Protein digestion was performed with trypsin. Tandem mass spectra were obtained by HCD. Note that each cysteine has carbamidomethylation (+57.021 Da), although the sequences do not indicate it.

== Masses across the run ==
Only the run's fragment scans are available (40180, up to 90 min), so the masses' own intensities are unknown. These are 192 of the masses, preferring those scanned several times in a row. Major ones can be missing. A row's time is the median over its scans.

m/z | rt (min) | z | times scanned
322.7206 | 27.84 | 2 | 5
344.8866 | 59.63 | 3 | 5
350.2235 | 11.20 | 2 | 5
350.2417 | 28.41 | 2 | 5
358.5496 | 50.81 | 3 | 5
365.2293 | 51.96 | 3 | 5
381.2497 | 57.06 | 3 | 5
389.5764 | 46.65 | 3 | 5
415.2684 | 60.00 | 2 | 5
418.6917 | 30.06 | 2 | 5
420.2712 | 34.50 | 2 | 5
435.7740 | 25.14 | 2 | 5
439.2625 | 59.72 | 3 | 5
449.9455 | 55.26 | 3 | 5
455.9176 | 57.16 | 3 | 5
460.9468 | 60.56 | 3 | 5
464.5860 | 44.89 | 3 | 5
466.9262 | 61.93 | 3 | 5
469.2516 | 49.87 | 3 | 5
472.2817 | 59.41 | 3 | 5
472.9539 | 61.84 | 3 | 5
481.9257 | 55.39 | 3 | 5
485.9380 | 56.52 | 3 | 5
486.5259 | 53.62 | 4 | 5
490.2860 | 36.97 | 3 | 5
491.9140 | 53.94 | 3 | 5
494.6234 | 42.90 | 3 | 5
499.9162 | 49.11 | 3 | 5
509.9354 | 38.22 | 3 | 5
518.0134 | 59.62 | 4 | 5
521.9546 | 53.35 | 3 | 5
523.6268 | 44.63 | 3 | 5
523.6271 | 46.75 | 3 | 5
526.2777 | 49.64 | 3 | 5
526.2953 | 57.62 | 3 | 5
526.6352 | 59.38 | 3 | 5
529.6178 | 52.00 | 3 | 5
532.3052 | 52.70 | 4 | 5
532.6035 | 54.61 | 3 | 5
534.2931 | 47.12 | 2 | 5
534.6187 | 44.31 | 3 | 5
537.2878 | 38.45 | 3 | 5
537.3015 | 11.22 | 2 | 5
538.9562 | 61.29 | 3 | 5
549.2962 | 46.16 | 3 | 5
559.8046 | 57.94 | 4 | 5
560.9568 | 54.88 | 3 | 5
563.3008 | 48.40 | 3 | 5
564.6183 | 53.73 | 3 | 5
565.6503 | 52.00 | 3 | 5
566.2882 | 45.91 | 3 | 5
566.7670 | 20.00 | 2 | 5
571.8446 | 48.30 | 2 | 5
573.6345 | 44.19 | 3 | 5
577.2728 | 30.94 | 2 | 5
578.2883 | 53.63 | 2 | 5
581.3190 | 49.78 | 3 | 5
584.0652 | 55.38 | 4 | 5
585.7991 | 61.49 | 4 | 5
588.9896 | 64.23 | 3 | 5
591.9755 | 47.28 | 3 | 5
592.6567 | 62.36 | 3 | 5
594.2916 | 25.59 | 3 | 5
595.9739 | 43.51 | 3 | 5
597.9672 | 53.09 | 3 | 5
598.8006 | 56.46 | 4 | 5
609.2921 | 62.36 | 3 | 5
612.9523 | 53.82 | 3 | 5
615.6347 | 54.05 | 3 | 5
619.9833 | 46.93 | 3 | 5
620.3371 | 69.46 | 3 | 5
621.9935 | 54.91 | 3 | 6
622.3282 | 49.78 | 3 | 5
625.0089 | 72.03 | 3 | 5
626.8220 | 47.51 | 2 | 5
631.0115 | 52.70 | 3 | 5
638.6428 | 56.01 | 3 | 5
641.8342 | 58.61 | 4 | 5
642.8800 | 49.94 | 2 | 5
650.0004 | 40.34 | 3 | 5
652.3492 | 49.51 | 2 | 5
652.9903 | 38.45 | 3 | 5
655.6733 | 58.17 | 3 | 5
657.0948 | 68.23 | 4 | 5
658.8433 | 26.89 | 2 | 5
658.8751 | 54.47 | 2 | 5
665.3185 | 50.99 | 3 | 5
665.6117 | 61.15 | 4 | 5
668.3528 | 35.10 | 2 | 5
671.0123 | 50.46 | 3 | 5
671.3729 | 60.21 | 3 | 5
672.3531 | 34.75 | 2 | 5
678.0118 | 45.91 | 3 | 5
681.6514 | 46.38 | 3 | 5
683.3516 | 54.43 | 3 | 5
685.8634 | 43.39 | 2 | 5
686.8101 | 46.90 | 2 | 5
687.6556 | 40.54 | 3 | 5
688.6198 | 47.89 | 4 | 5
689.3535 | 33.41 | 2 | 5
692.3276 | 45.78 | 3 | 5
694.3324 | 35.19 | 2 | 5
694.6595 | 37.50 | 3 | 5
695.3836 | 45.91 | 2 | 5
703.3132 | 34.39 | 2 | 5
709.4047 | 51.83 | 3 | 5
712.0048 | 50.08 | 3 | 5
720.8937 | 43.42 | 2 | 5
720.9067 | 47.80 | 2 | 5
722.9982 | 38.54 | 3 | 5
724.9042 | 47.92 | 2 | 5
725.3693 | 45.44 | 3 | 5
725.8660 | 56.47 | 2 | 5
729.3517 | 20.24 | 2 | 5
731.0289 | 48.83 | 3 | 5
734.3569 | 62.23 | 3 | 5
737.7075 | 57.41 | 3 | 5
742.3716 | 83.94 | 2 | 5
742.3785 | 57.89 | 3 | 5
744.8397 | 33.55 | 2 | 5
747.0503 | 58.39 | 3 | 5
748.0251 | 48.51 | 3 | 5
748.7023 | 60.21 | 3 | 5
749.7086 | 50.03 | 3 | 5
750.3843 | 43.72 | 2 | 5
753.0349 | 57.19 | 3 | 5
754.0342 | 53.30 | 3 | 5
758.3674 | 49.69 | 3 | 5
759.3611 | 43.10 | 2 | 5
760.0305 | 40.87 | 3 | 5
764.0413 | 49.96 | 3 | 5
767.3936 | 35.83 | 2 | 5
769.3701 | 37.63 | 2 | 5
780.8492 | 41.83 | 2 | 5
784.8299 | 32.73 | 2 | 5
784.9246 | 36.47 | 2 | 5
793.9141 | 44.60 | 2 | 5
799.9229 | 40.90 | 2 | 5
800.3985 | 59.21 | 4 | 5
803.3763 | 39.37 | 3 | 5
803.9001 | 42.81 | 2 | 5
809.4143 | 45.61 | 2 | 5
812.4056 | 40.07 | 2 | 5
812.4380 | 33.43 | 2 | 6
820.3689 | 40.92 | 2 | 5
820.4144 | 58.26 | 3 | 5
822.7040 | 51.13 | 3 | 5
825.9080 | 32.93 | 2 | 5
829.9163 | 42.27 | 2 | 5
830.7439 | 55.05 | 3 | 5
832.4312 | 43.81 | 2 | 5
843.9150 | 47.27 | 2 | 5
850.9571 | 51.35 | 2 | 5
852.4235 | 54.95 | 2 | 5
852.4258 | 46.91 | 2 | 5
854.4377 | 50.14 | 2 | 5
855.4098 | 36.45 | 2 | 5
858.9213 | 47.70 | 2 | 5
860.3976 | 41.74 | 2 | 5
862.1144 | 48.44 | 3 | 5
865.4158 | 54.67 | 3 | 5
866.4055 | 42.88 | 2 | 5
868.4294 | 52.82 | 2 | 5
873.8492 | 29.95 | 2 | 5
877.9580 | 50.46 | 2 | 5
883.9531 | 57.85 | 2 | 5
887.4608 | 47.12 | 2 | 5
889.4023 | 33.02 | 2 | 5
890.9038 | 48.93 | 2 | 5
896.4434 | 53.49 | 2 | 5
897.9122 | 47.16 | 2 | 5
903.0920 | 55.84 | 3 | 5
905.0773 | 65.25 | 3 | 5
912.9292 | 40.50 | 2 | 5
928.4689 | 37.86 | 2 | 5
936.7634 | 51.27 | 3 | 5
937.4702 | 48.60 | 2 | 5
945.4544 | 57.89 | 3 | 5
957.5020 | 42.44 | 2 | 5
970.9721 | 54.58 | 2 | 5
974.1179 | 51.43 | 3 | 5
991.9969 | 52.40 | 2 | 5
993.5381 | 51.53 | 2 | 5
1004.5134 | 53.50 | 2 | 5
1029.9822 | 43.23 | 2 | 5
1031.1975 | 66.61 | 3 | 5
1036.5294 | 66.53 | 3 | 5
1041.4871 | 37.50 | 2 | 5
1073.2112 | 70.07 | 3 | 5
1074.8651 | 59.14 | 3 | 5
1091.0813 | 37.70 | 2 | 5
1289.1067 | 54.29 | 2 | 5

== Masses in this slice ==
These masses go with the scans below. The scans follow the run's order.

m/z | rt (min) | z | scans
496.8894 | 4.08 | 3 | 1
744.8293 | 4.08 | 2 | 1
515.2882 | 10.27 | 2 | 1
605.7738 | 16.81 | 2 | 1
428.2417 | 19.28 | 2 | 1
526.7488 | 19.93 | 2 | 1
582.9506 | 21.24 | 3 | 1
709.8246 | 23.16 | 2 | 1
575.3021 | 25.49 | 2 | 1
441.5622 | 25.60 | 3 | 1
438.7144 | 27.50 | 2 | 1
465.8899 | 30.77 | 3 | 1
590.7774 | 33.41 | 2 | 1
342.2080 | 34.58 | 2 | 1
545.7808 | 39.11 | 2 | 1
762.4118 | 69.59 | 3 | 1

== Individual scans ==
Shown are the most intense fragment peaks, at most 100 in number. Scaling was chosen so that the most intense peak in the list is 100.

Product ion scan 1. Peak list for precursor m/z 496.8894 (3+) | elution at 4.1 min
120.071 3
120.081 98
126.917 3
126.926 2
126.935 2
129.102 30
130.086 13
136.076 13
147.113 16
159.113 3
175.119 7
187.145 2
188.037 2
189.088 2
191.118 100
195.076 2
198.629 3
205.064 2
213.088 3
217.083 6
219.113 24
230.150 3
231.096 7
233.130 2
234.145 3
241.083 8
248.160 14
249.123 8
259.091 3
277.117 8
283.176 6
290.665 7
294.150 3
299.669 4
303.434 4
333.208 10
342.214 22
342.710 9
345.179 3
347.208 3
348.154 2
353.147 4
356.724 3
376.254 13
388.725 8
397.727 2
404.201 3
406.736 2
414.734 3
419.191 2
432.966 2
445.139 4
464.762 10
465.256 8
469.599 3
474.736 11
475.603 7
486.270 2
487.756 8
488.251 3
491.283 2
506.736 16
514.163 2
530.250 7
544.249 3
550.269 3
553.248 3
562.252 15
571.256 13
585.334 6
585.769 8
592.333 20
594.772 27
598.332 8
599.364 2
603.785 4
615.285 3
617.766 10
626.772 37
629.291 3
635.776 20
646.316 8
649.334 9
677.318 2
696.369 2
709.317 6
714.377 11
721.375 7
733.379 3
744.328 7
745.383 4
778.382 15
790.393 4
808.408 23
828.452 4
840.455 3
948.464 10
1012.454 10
Peak labels:
120.08  Imm-F
129.10  y1-H2O
130.09  y1-NH3
147.11  y1
189.09  internal-SE-CO
191.12  a2
205.06  internal-GM[Oxidation]
213.09  internal-ET-H2O
217.08  internal-SE
219.11  b2
230.15  y2-H2O
231.10  internal-ET
241.08  internal-EE-H2O
248.16  y2
249.12  internal-FE-CO
259.09  internal-EE
277.12  internal-FE
345.18  internal-TDK
348.15  b3
376.25  y3
474.74  y9-CH4SO++
491.28  y4
506.74  y9++
562.25  y10-H2O++
571.26  y10++
592.33  y5
626.77  y11-H2O++
635.78  y11++
709.32  y12++
721.38  y6
790.39  y7-H2O
808.41  y7
948.46  y9-CH4SO
1012.45  y9
Match: AFEEGM[Oxidation]SETDKTK (confidence 99%)

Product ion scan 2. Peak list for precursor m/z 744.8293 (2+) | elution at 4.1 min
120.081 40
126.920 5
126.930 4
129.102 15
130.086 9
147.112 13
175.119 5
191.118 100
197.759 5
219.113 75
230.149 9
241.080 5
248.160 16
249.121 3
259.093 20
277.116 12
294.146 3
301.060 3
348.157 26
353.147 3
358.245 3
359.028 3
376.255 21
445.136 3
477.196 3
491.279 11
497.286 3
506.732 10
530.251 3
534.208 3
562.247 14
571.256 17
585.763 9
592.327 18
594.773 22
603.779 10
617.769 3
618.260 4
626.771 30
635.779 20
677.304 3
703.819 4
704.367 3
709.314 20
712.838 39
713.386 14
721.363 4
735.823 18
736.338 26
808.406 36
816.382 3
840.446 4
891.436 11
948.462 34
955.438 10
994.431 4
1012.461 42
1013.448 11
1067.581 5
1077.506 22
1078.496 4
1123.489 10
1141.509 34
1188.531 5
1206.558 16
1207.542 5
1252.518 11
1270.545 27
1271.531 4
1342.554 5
The same neutral mass as scan 1, in a different charge state and at about the same time. The peaks in common include that scan's y5, y6, y7, y9, y9++, y10++, y11++ and y12++.
Peak labels:
120.08  Imm-F
129.10  y1-H2O
130.09  y1-NH3
147.11  y1
191.12  a2
219.11  b2
230.15  y2-H2O
241.08  internal-EE-H2O
248.16  y2
249.12  internal-FE-CO
259.09  internal-EE
277.12  internal-FE
348.16  b3
358.25  y3-H2O
376.26  y3
477.20  b4
491.28  y4
506.73  y9++
562.25  y10-H2O++
571.26  y10++
592.33  y5
603.78  y11-CH4SO++
626.77  y11-H2O++
635.78  y11++
709.31  y12++
721.36  y6
735.82  p-H2O++
808.41  y7
891.44  y8-CH4SO
948.46  y9-CH4SO
955.44  y8
1012.46  y9
1077.51  y10-CH4SO
1123.49  y10-H2O
1141.51  y10
1252.52  y11-H2O
1270.55  y11
1342.55  b12
Match: AFEEGM[Oxidation]SETDKTK (confidence 99%)

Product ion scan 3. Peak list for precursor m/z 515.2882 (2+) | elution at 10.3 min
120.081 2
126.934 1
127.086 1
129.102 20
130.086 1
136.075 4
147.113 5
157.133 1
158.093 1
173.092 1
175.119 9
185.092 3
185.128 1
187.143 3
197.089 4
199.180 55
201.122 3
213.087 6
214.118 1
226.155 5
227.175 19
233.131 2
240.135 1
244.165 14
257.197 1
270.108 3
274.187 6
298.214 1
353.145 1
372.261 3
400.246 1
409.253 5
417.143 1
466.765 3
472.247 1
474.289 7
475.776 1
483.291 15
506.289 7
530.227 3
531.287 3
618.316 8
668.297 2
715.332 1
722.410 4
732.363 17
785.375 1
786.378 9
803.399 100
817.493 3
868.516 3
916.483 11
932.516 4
Peak labels:
157.13  internal-IA-CO
158.09  y1-NH3
175.12  y1
185.13  internal-IA
199.18  a2
227.18  b2
274.19  y2
298.21  b3
531.29  y4
618.32  y5
715.33  y6-NH3
732.36  y6
786.38  y7-NH3
803.40  y7
916.48  y8
Match: IIANSQEVR (confidence 99%)

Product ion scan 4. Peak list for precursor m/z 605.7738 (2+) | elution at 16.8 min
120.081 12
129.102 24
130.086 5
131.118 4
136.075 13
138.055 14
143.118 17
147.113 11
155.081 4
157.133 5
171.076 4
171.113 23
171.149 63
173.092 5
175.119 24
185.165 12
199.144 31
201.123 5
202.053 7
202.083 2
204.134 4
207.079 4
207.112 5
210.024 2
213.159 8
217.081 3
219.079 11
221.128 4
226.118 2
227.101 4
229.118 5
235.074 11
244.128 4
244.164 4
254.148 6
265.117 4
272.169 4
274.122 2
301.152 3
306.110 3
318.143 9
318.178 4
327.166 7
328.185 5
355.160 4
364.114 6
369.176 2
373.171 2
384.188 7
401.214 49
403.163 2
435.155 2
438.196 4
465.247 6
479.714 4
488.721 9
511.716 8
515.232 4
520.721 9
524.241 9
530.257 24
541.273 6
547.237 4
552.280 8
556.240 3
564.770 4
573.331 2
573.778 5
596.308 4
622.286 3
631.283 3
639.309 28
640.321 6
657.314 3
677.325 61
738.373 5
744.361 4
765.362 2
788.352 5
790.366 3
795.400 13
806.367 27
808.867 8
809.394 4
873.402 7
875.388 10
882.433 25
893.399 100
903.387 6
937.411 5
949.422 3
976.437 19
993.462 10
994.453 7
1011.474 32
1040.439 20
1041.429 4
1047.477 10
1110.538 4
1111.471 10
Peak labels:
120.08  Imm-F
143.12  a2
171.11  b2
175.12  y1
207.08  internal-M[Oxidation]S-CO
217.08  internal-SE
219.08  internal-AM[Oxidation]
227.10  internal-EP
235.07  internal-M[Oxidation]S
254.15  b3-CH4SO
306.11  internal-AM[Oxidation]S
384.19  y3-NH3
401.21  y3
435.16  internal-AM[Oxidation]SE
438.20  y7-H2O++
488.72  y8-CH4SO++
511.72  y8-H2O++
520.72  y8++
524.24  y9-CH4SO++
530.26  y4
547.24  y9-H2O++
556.24  y9++
573.78  p-CH4SO++
677.33  y5
788.35  y6-H2O
806.37  y6
875.39  y7-H2O
893.40  y7
976.44  y8-CH4SO
1040.44  y8
1047.48  y9-CH4SO
1111.47  y9
Match: VAM[Oxidation]SEFEPER (confidence 99%)

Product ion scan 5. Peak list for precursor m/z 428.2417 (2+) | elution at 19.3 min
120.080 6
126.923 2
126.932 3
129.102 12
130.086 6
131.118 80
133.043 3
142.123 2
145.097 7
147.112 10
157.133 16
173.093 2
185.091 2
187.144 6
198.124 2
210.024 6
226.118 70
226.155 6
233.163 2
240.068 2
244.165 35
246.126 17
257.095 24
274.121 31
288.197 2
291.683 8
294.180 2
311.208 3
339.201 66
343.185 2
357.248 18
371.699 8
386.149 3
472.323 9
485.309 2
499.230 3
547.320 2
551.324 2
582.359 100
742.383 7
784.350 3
Peak labels:
129.10  y1-H2O
130.09  y1-NH3
133.04  Imm-C(cam)
147.11  y1
198.12  internal-PQ-CO
226.12  internal-PQ
226.16  y2-H2O
244.17  y2
246.13  a2
274.12  b2
291.68  y5++
339.20  internal-PQI
357.25  y3
371.70  y6++
386.15  internal-CPQ
485.31  y4
499.23  b4
582.36  y5
742.38  y6
Match: LCPQIPK (confidence 99%)

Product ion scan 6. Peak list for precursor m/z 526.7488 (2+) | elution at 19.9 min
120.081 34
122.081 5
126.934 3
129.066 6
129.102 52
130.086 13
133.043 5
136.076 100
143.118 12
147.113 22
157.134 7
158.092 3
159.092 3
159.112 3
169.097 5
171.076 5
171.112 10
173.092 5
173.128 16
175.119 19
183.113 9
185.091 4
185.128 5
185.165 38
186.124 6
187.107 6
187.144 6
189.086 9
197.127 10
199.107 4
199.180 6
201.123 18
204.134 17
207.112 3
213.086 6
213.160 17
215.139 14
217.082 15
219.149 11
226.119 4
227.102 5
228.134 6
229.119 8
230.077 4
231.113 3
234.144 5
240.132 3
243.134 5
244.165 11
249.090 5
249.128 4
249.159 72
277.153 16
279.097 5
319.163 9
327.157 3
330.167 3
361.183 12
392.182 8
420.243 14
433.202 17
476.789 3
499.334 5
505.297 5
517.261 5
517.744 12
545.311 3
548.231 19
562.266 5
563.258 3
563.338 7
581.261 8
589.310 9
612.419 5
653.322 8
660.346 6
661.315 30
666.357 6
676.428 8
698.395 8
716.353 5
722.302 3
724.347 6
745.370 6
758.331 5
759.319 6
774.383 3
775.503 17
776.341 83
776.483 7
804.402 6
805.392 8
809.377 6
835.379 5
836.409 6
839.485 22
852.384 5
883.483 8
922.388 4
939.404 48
Peak labels:
129.10  y1-H2O
130.09  y1-NH3
136.08  Imm-Y
147.11  y1
186.12  y2-H2O
187.11  y2-NH3
201.12  internal-DL-CO
204.13  y2
229.12  internal-DL
230.08  internal-DN
249.16  a2
277.15  b2
279.10  internal-YD
319.16  y3
392.18  b3
433.20  y4
517.74  p-H2O++
548.23  y5
661.32  y6
758.33  y7-H2O
759.32  y7-NH3
776.34  y7
939.40  y8
Match: IYDLDNDGK (confidence 99%)

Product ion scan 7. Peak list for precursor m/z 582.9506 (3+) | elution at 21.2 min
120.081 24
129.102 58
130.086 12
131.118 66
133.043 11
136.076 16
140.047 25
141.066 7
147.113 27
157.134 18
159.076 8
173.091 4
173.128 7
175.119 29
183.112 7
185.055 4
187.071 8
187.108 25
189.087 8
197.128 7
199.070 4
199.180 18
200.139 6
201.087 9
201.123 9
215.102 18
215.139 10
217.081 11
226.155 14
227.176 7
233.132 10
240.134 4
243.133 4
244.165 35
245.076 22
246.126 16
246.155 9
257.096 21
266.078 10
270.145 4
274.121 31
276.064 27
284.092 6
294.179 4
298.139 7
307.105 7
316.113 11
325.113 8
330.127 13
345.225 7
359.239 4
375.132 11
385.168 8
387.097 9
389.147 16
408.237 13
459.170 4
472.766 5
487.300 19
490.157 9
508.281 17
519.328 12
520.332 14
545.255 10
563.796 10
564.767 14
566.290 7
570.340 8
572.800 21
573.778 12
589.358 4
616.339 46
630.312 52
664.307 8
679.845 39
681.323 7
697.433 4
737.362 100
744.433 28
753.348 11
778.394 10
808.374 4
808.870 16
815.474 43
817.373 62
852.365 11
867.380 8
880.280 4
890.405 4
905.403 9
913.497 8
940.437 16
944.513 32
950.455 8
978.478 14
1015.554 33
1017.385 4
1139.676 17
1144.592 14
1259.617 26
Peak labels:
133.04  Imm-C(cam)
173.09  internal-EA-CO
175.12  y1
187.11  internal-DV-CO
200.14  internal-AK
201.09  internal-EA
215.10  internal-DV
217.08  internal-DE-CO
245.08  internal-DE
246.13  a2
246.16  y2
274.12  b2
276.06  internal-CD
316.11  internal-DEA
330.13  internal-DVD
359.24  y3
375.13  internal-CDV
389.15  b3
408.24  y7++
459.17  internal-DVDE
472.77  y8++
487.30  y4
490.16  internal-CDVD
508.28  y9++
545.26  y14+++
563.80  y10-H2O++
572.80  y10++
616.34  y5
630.31  y11++
679.85  y12++
737.36  y13++
744.43  y6
808.37  y14-H2O++
808.87  y14-NH3++
815.47  y7
817.37  y14++
944.51  y8
1015.55  y9
1144.59  y10
1259.62  y11
Match: LCDVDEAEAKEQLAR (confidence 99%)

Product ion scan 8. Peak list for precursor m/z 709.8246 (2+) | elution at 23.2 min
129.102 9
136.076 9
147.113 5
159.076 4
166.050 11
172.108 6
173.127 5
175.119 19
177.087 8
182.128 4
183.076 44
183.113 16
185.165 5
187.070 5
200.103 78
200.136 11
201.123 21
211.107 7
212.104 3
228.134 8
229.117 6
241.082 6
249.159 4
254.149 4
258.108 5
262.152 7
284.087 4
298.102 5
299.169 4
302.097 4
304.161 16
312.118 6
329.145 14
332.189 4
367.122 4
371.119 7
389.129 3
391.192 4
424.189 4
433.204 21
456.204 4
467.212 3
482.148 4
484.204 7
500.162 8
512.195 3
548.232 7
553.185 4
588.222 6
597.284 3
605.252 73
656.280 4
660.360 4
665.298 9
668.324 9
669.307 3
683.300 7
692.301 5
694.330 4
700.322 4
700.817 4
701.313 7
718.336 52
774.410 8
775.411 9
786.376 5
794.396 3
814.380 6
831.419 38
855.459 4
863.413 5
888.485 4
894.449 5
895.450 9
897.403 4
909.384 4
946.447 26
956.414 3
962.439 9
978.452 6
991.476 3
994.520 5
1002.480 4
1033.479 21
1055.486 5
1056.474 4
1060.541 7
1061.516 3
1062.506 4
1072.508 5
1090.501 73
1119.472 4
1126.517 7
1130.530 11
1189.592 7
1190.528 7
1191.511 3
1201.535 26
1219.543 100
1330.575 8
Peak labels:
159.08  internal-EG-CO
172.11  a2
175.12  y1
183.08  b2-NH3
187.07  internal-EG
200.10  b2
201.12  internal-DL-CO
229.12  internal-DL
258.11  internal-QE
284.09  internal-GDE-H2O
302.10  internal-GDE
304.16  y2
312.12  b3-NH3
329.15  b3
389.13  internal-EGSD
433.20  y3
548.23  y4
588.22  b6
605.25  y5
665.30  y12-H2O++
683.30  b7-H2O
700.32  y6-H2O
700.82  p-H2O++
701.31  b7
718.34  y6
831.42  y7
946.45  y8
1033.48  y9
1090.50  y10
1201.54  y11-H2O
1219.54  y11
1330.58  y12-NH3
Match: AQEGSDLLGDEER (confidence 99%)

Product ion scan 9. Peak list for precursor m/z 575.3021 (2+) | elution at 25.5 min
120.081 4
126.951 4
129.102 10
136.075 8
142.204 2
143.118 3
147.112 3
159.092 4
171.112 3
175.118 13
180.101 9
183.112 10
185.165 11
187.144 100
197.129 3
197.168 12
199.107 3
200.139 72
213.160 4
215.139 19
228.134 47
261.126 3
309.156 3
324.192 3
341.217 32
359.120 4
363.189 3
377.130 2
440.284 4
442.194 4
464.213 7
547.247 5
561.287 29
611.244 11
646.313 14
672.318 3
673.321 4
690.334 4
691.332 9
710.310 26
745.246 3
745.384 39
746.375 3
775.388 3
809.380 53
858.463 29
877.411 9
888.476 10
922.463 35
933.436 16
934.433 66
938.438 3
Peak labels:
175.12  y1
200.14  a2
228.13  b2
324.19  b3-NH3
341.22  b3
440.28  b4
464.21  y4
547.25  y5-CH4SO
611.24  y5
646.31  y6-CH4SO
710.31  y6
745.38  y7-CH4SO
809.38  y7
858.46  y8-CH4SO
922.46  y8
Match: NLIVVM[Oxidation]SSDR (confidence 99%)

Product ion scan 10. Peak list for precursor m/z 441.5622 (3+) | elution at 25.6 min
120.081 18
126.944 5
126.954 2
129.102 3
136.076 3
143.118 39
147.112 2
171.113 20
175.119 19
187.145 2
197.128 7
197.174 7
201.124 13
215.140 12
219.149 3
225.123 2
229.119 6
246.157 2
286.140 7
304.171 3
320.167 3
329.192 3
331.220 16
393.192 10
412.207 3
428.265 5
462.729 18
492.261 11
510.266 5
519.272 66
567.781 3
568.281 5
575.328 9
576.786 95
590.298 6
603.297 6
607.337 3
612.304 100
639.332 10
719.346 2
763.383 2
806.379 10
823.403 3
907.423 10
Peak labels:
120.08  Imm-F
143.12  a2
171.11  b2
175.12  y1
187.15  internal-LT-CO
197.13  internal-LT-H2O
201.12  internal-N[Deamidated]L-CO
215.14  internal-LT
229.12  internal-N[Deamidated]L
286.14  b3
304.17  y4++
331.22  y2
412.21  y6++
462.73  y7++
510.27  y8-H2O++
519.27  y8++
567.78  y9-H2O++
576.79  y9++
590.30  y4-NH3
603.30  y10-H2O++
612.30  y10++
719.35  y5-NH3
806.38  y6-NH3
823.40  y6
907.42  y7-NH3
Match: VAN[Deamidated]LTSEFERR (confidence 99%)

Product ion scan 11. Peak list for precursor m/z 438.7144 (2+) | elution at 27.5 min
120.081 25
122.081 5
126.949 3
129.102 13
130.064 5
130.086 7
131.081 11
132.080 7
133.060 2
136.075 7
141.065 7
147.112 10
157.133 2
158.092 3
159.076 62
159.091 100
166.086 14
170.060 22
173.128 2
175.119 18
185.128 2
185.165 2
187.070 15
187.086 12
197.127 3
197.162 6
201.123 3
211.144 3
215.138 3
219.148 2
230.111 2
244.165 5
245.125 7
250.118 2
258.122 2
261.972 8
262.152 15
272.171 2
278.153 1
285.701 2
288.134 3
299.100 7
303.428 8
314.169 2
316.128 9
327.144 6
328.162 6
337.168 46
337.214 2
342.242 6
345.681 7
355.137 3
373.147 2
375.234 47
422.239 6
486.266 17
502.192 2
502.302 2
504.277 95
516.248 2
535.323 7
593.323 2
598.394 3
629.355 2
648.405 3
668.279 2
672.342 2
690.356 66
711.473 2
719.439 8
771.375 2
Peak labels:
158.09  y1-NH3
159.08  a2
159.09  Imm-W
173.13  internal-IS-CO
175.12  y1
187.07  b2
201.12  internal-IS
245.13  y2-NH3
258.12  internal-AW
262.15  y2
288.13  internal-WE-CO
316.13  internal-WE
337.17  y5-NH3++
345.68  y5++
355.14  b3-H2O
373.15  b3
375.23  y3
486.27  y4-H2O
502.19  b4
504.28  y4
516.25  internal-WEIS
672.34  y5-H2O
690.36  y5
Match: DAWEISR (confidence 98%)
Probable co-eluting peptide: SAALIFQK (2+, m/z 439.26): y1 147.11, b3 230.11, y3 422.24, y4 535.32, y5 648.41, y6 719.44

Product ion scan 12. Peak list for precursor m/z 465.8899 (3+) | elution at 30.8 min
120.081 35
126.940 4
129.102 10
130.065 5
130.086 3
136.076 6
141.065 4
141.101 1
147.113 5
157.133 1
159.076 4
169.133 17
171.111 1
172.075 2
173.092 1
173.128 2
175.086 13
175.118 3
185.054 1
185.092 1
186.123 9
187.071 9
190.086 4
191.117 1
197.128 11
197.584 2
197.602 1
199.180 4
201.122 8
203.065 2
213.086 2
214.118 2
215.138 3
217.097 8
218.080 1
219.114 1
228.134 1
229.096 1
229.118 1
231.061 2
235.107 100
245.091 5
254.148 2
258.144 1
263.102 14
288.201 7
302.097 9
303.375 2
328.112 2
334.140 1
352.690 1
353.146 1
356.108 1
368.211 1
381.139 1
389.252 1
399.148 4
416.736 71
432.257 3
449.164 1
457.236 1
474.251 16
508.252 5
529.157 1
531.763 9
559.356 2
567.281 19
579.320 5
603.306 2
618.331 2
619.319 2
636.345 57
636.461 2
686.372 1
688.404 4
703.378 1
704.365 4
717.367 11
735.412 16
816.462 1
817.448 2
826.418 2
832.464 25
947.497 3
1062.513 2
Peak labels:
120.08  Imm-F
129.10  y1-H2O
130.09  y1-NH3
147.11  y1
159.08  internal-AD-CO
169.13  internal-PV-CO
185.09  internal-DP-CO
187.07  internal-AD
191.12  internal-FA-CO
197.13  internal-PV
203.07  internal-DD-CO
213.09  internal-DP
219.11  internal-FA
231.06  internal-DD
235.11  a2
245.09  b2-H2O
254.15  internal-PVG
258.14  y2-H2O
263.10  b2
302.10  internal-ADD
328.11  internal-DDP
334.14  b3
368.21  y6++
399.15  internal-ADDP
416.74  y7++
432.26  y3
449.16  b4
474.25  y8++
531.76  y9++
567.28  y10++
579.32  y4
618.33  y5-H2O
619.32  y5-NH3
636.35  y5
735.41  y6
832.46  y7
947.50  y8
1062.51  y9
Match: DFADDPVGFREK (confidence 99%)

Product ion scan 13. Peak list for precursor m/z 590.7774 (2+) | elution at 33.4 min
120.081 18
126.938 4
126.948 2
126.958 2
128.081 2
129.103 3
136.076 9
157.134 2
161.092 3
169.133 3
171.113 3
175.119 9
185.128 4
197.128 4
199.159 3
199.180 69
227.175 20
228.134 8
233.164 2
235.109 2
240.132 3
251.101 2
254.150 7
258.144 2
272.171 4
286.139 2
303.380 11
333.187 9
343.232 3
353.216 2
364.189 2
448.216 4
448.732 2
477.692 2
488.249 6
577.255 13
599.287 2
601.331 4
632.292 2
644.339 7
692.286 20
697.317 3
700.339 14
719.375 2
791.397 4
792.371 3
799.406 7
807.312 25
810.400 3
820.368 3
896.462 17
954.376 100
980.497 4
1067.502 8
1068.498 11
Peak labels:
120.08  Imm-F
175.12  y1
199.18  a2
227.18  b2
333.19  y3
448.22  y4
477.69  y8++
577.26  y5
692.29  y6
807.31  y7
954.38  y8
Match: LIFDDEDSAR (confidence 99%)

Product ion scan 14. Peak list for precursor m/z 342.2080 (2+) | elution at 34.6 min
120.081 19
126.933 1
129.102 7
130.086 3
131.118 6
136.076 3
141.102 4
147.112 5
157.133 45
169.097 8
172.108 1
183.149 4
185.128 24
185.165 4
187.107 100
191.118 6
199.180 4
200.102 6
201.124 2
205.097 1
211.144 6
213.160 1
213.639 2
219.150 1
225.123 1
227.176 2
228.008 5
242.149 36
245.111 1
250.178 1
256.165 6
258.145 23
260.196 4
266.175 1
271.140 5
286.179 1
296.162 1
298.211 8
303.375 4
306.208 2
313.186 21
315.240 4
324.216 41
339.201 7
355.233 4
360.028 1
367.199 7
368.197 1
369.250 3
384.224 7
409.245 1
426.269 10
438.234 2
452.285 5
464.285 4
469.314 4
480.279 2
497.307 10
Peak labels: -
Match: unassigned

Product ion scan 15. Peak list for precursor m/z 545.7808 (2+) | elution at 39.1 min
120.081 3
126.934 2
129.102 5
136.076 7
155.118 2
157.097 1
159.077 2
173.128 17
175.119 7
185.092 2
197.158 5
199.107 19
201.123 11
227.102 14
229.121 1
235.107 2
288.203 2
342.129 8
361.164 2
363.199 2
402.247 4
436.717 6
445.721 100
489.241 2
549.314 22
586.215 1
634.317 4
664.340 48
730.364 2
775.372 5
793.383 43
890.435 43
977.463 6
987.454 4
Peak labels:
120.08  Imm-F
157.10  internal-SP-CO
173.13  a2
175.12  y1
185.09  internal-SP
199.11  internal-PE-CO
201.12  b2
227.10  internal-PE
288.20  y2
342.13  internal-PED
402.25  y3
436.72  y7-H2O++
445.72  y7++
489.24  y8++
549.31  y4
664.34  y5
775.37  y6-H2O
793.38  y6
890.44  y7
977.46  y8
Match: LSPEDFNLR (confidence 99%)

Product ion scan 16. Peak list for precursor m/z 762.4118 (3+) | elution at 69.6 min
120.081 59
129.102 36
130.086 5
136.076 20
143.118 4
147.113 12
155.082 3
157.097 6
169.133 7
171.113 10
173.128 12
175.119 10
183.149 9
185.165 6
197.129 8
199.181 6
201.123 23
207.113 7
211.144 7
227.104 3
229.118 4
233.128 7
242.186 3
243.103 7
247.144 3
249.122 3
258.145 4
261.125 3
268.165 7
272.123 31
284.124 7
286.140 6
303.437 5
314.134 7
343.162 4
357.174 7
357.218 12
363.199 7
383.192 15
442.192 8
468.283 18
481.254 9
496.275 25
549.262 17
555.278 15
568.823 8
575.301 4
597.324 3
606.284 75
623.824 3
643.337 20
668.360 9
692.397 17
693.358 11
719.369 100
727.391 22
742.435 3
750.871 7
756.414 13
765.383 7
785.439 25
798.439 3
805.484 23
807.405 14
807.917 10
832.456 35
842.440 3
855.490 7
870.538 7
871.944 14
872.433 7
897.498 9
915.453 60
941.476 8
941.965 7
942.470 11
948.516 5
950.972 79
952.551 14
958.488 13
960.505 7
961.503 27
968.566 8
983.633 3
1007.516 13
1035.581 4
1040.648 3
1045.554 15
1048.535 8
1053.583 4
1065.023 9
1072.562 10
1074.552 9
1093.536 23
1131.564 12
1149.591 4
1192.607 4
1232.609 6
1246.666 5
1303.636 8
Peak labels:
120.08  Imm-F
175.12  y1
183.15  a2
211.14  b2
284.12  internal-PEG
286.14  internal-EGV
357.17  internal-LGGE
363.20  y3
383.19  internal-PEGV
468.28  a5
496.28  b5
549.26  y5
606.28  y6
692.40  b7
719.37  y7
756.41  p-H2O+++
805.48  b8
832.46  y8
952.55  b9
960.51  y9
1035.58  b10-H2O
1074.55  y10
1131.56  y11
1232.61  y12
Match: LPEGVPVLFTTGNQILGGESTR (confidence 99%)

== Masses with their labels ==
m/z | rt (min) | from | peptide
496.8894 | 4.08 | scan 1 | AFEEGM[Oxidation]SETDKTK
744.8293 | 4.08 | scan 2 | AFEEGM[Oxidation]SETDKTK
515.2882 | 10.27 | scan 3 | IIANSQEVR
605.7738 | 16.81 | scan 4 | VAM[Oxidation]SEFEPER
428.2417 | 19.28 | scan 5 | LCPQIPK
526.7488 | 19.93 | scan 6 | IYDLDNDGK
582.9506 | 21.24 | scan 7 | LCDVDEAEAKEQLAR
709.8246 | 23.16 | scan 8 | AQEGSDLLGDEER
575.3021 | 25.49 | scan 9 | NLIVVM[Oxidation]SSDR
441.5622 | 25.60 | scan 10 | VAN[Deamidated]LTSEFERR
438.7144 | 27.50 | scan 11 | DAWEISR
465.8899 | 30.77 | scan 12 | DFADDPVGFREK
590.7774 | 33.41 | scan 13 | LIFDDEDSAR
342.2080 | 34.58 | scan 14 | not assigned
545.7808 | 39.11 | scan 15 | LSPEDFNLR
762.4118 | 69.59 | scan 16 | LPEGVPVLFTTGNQILGGESTR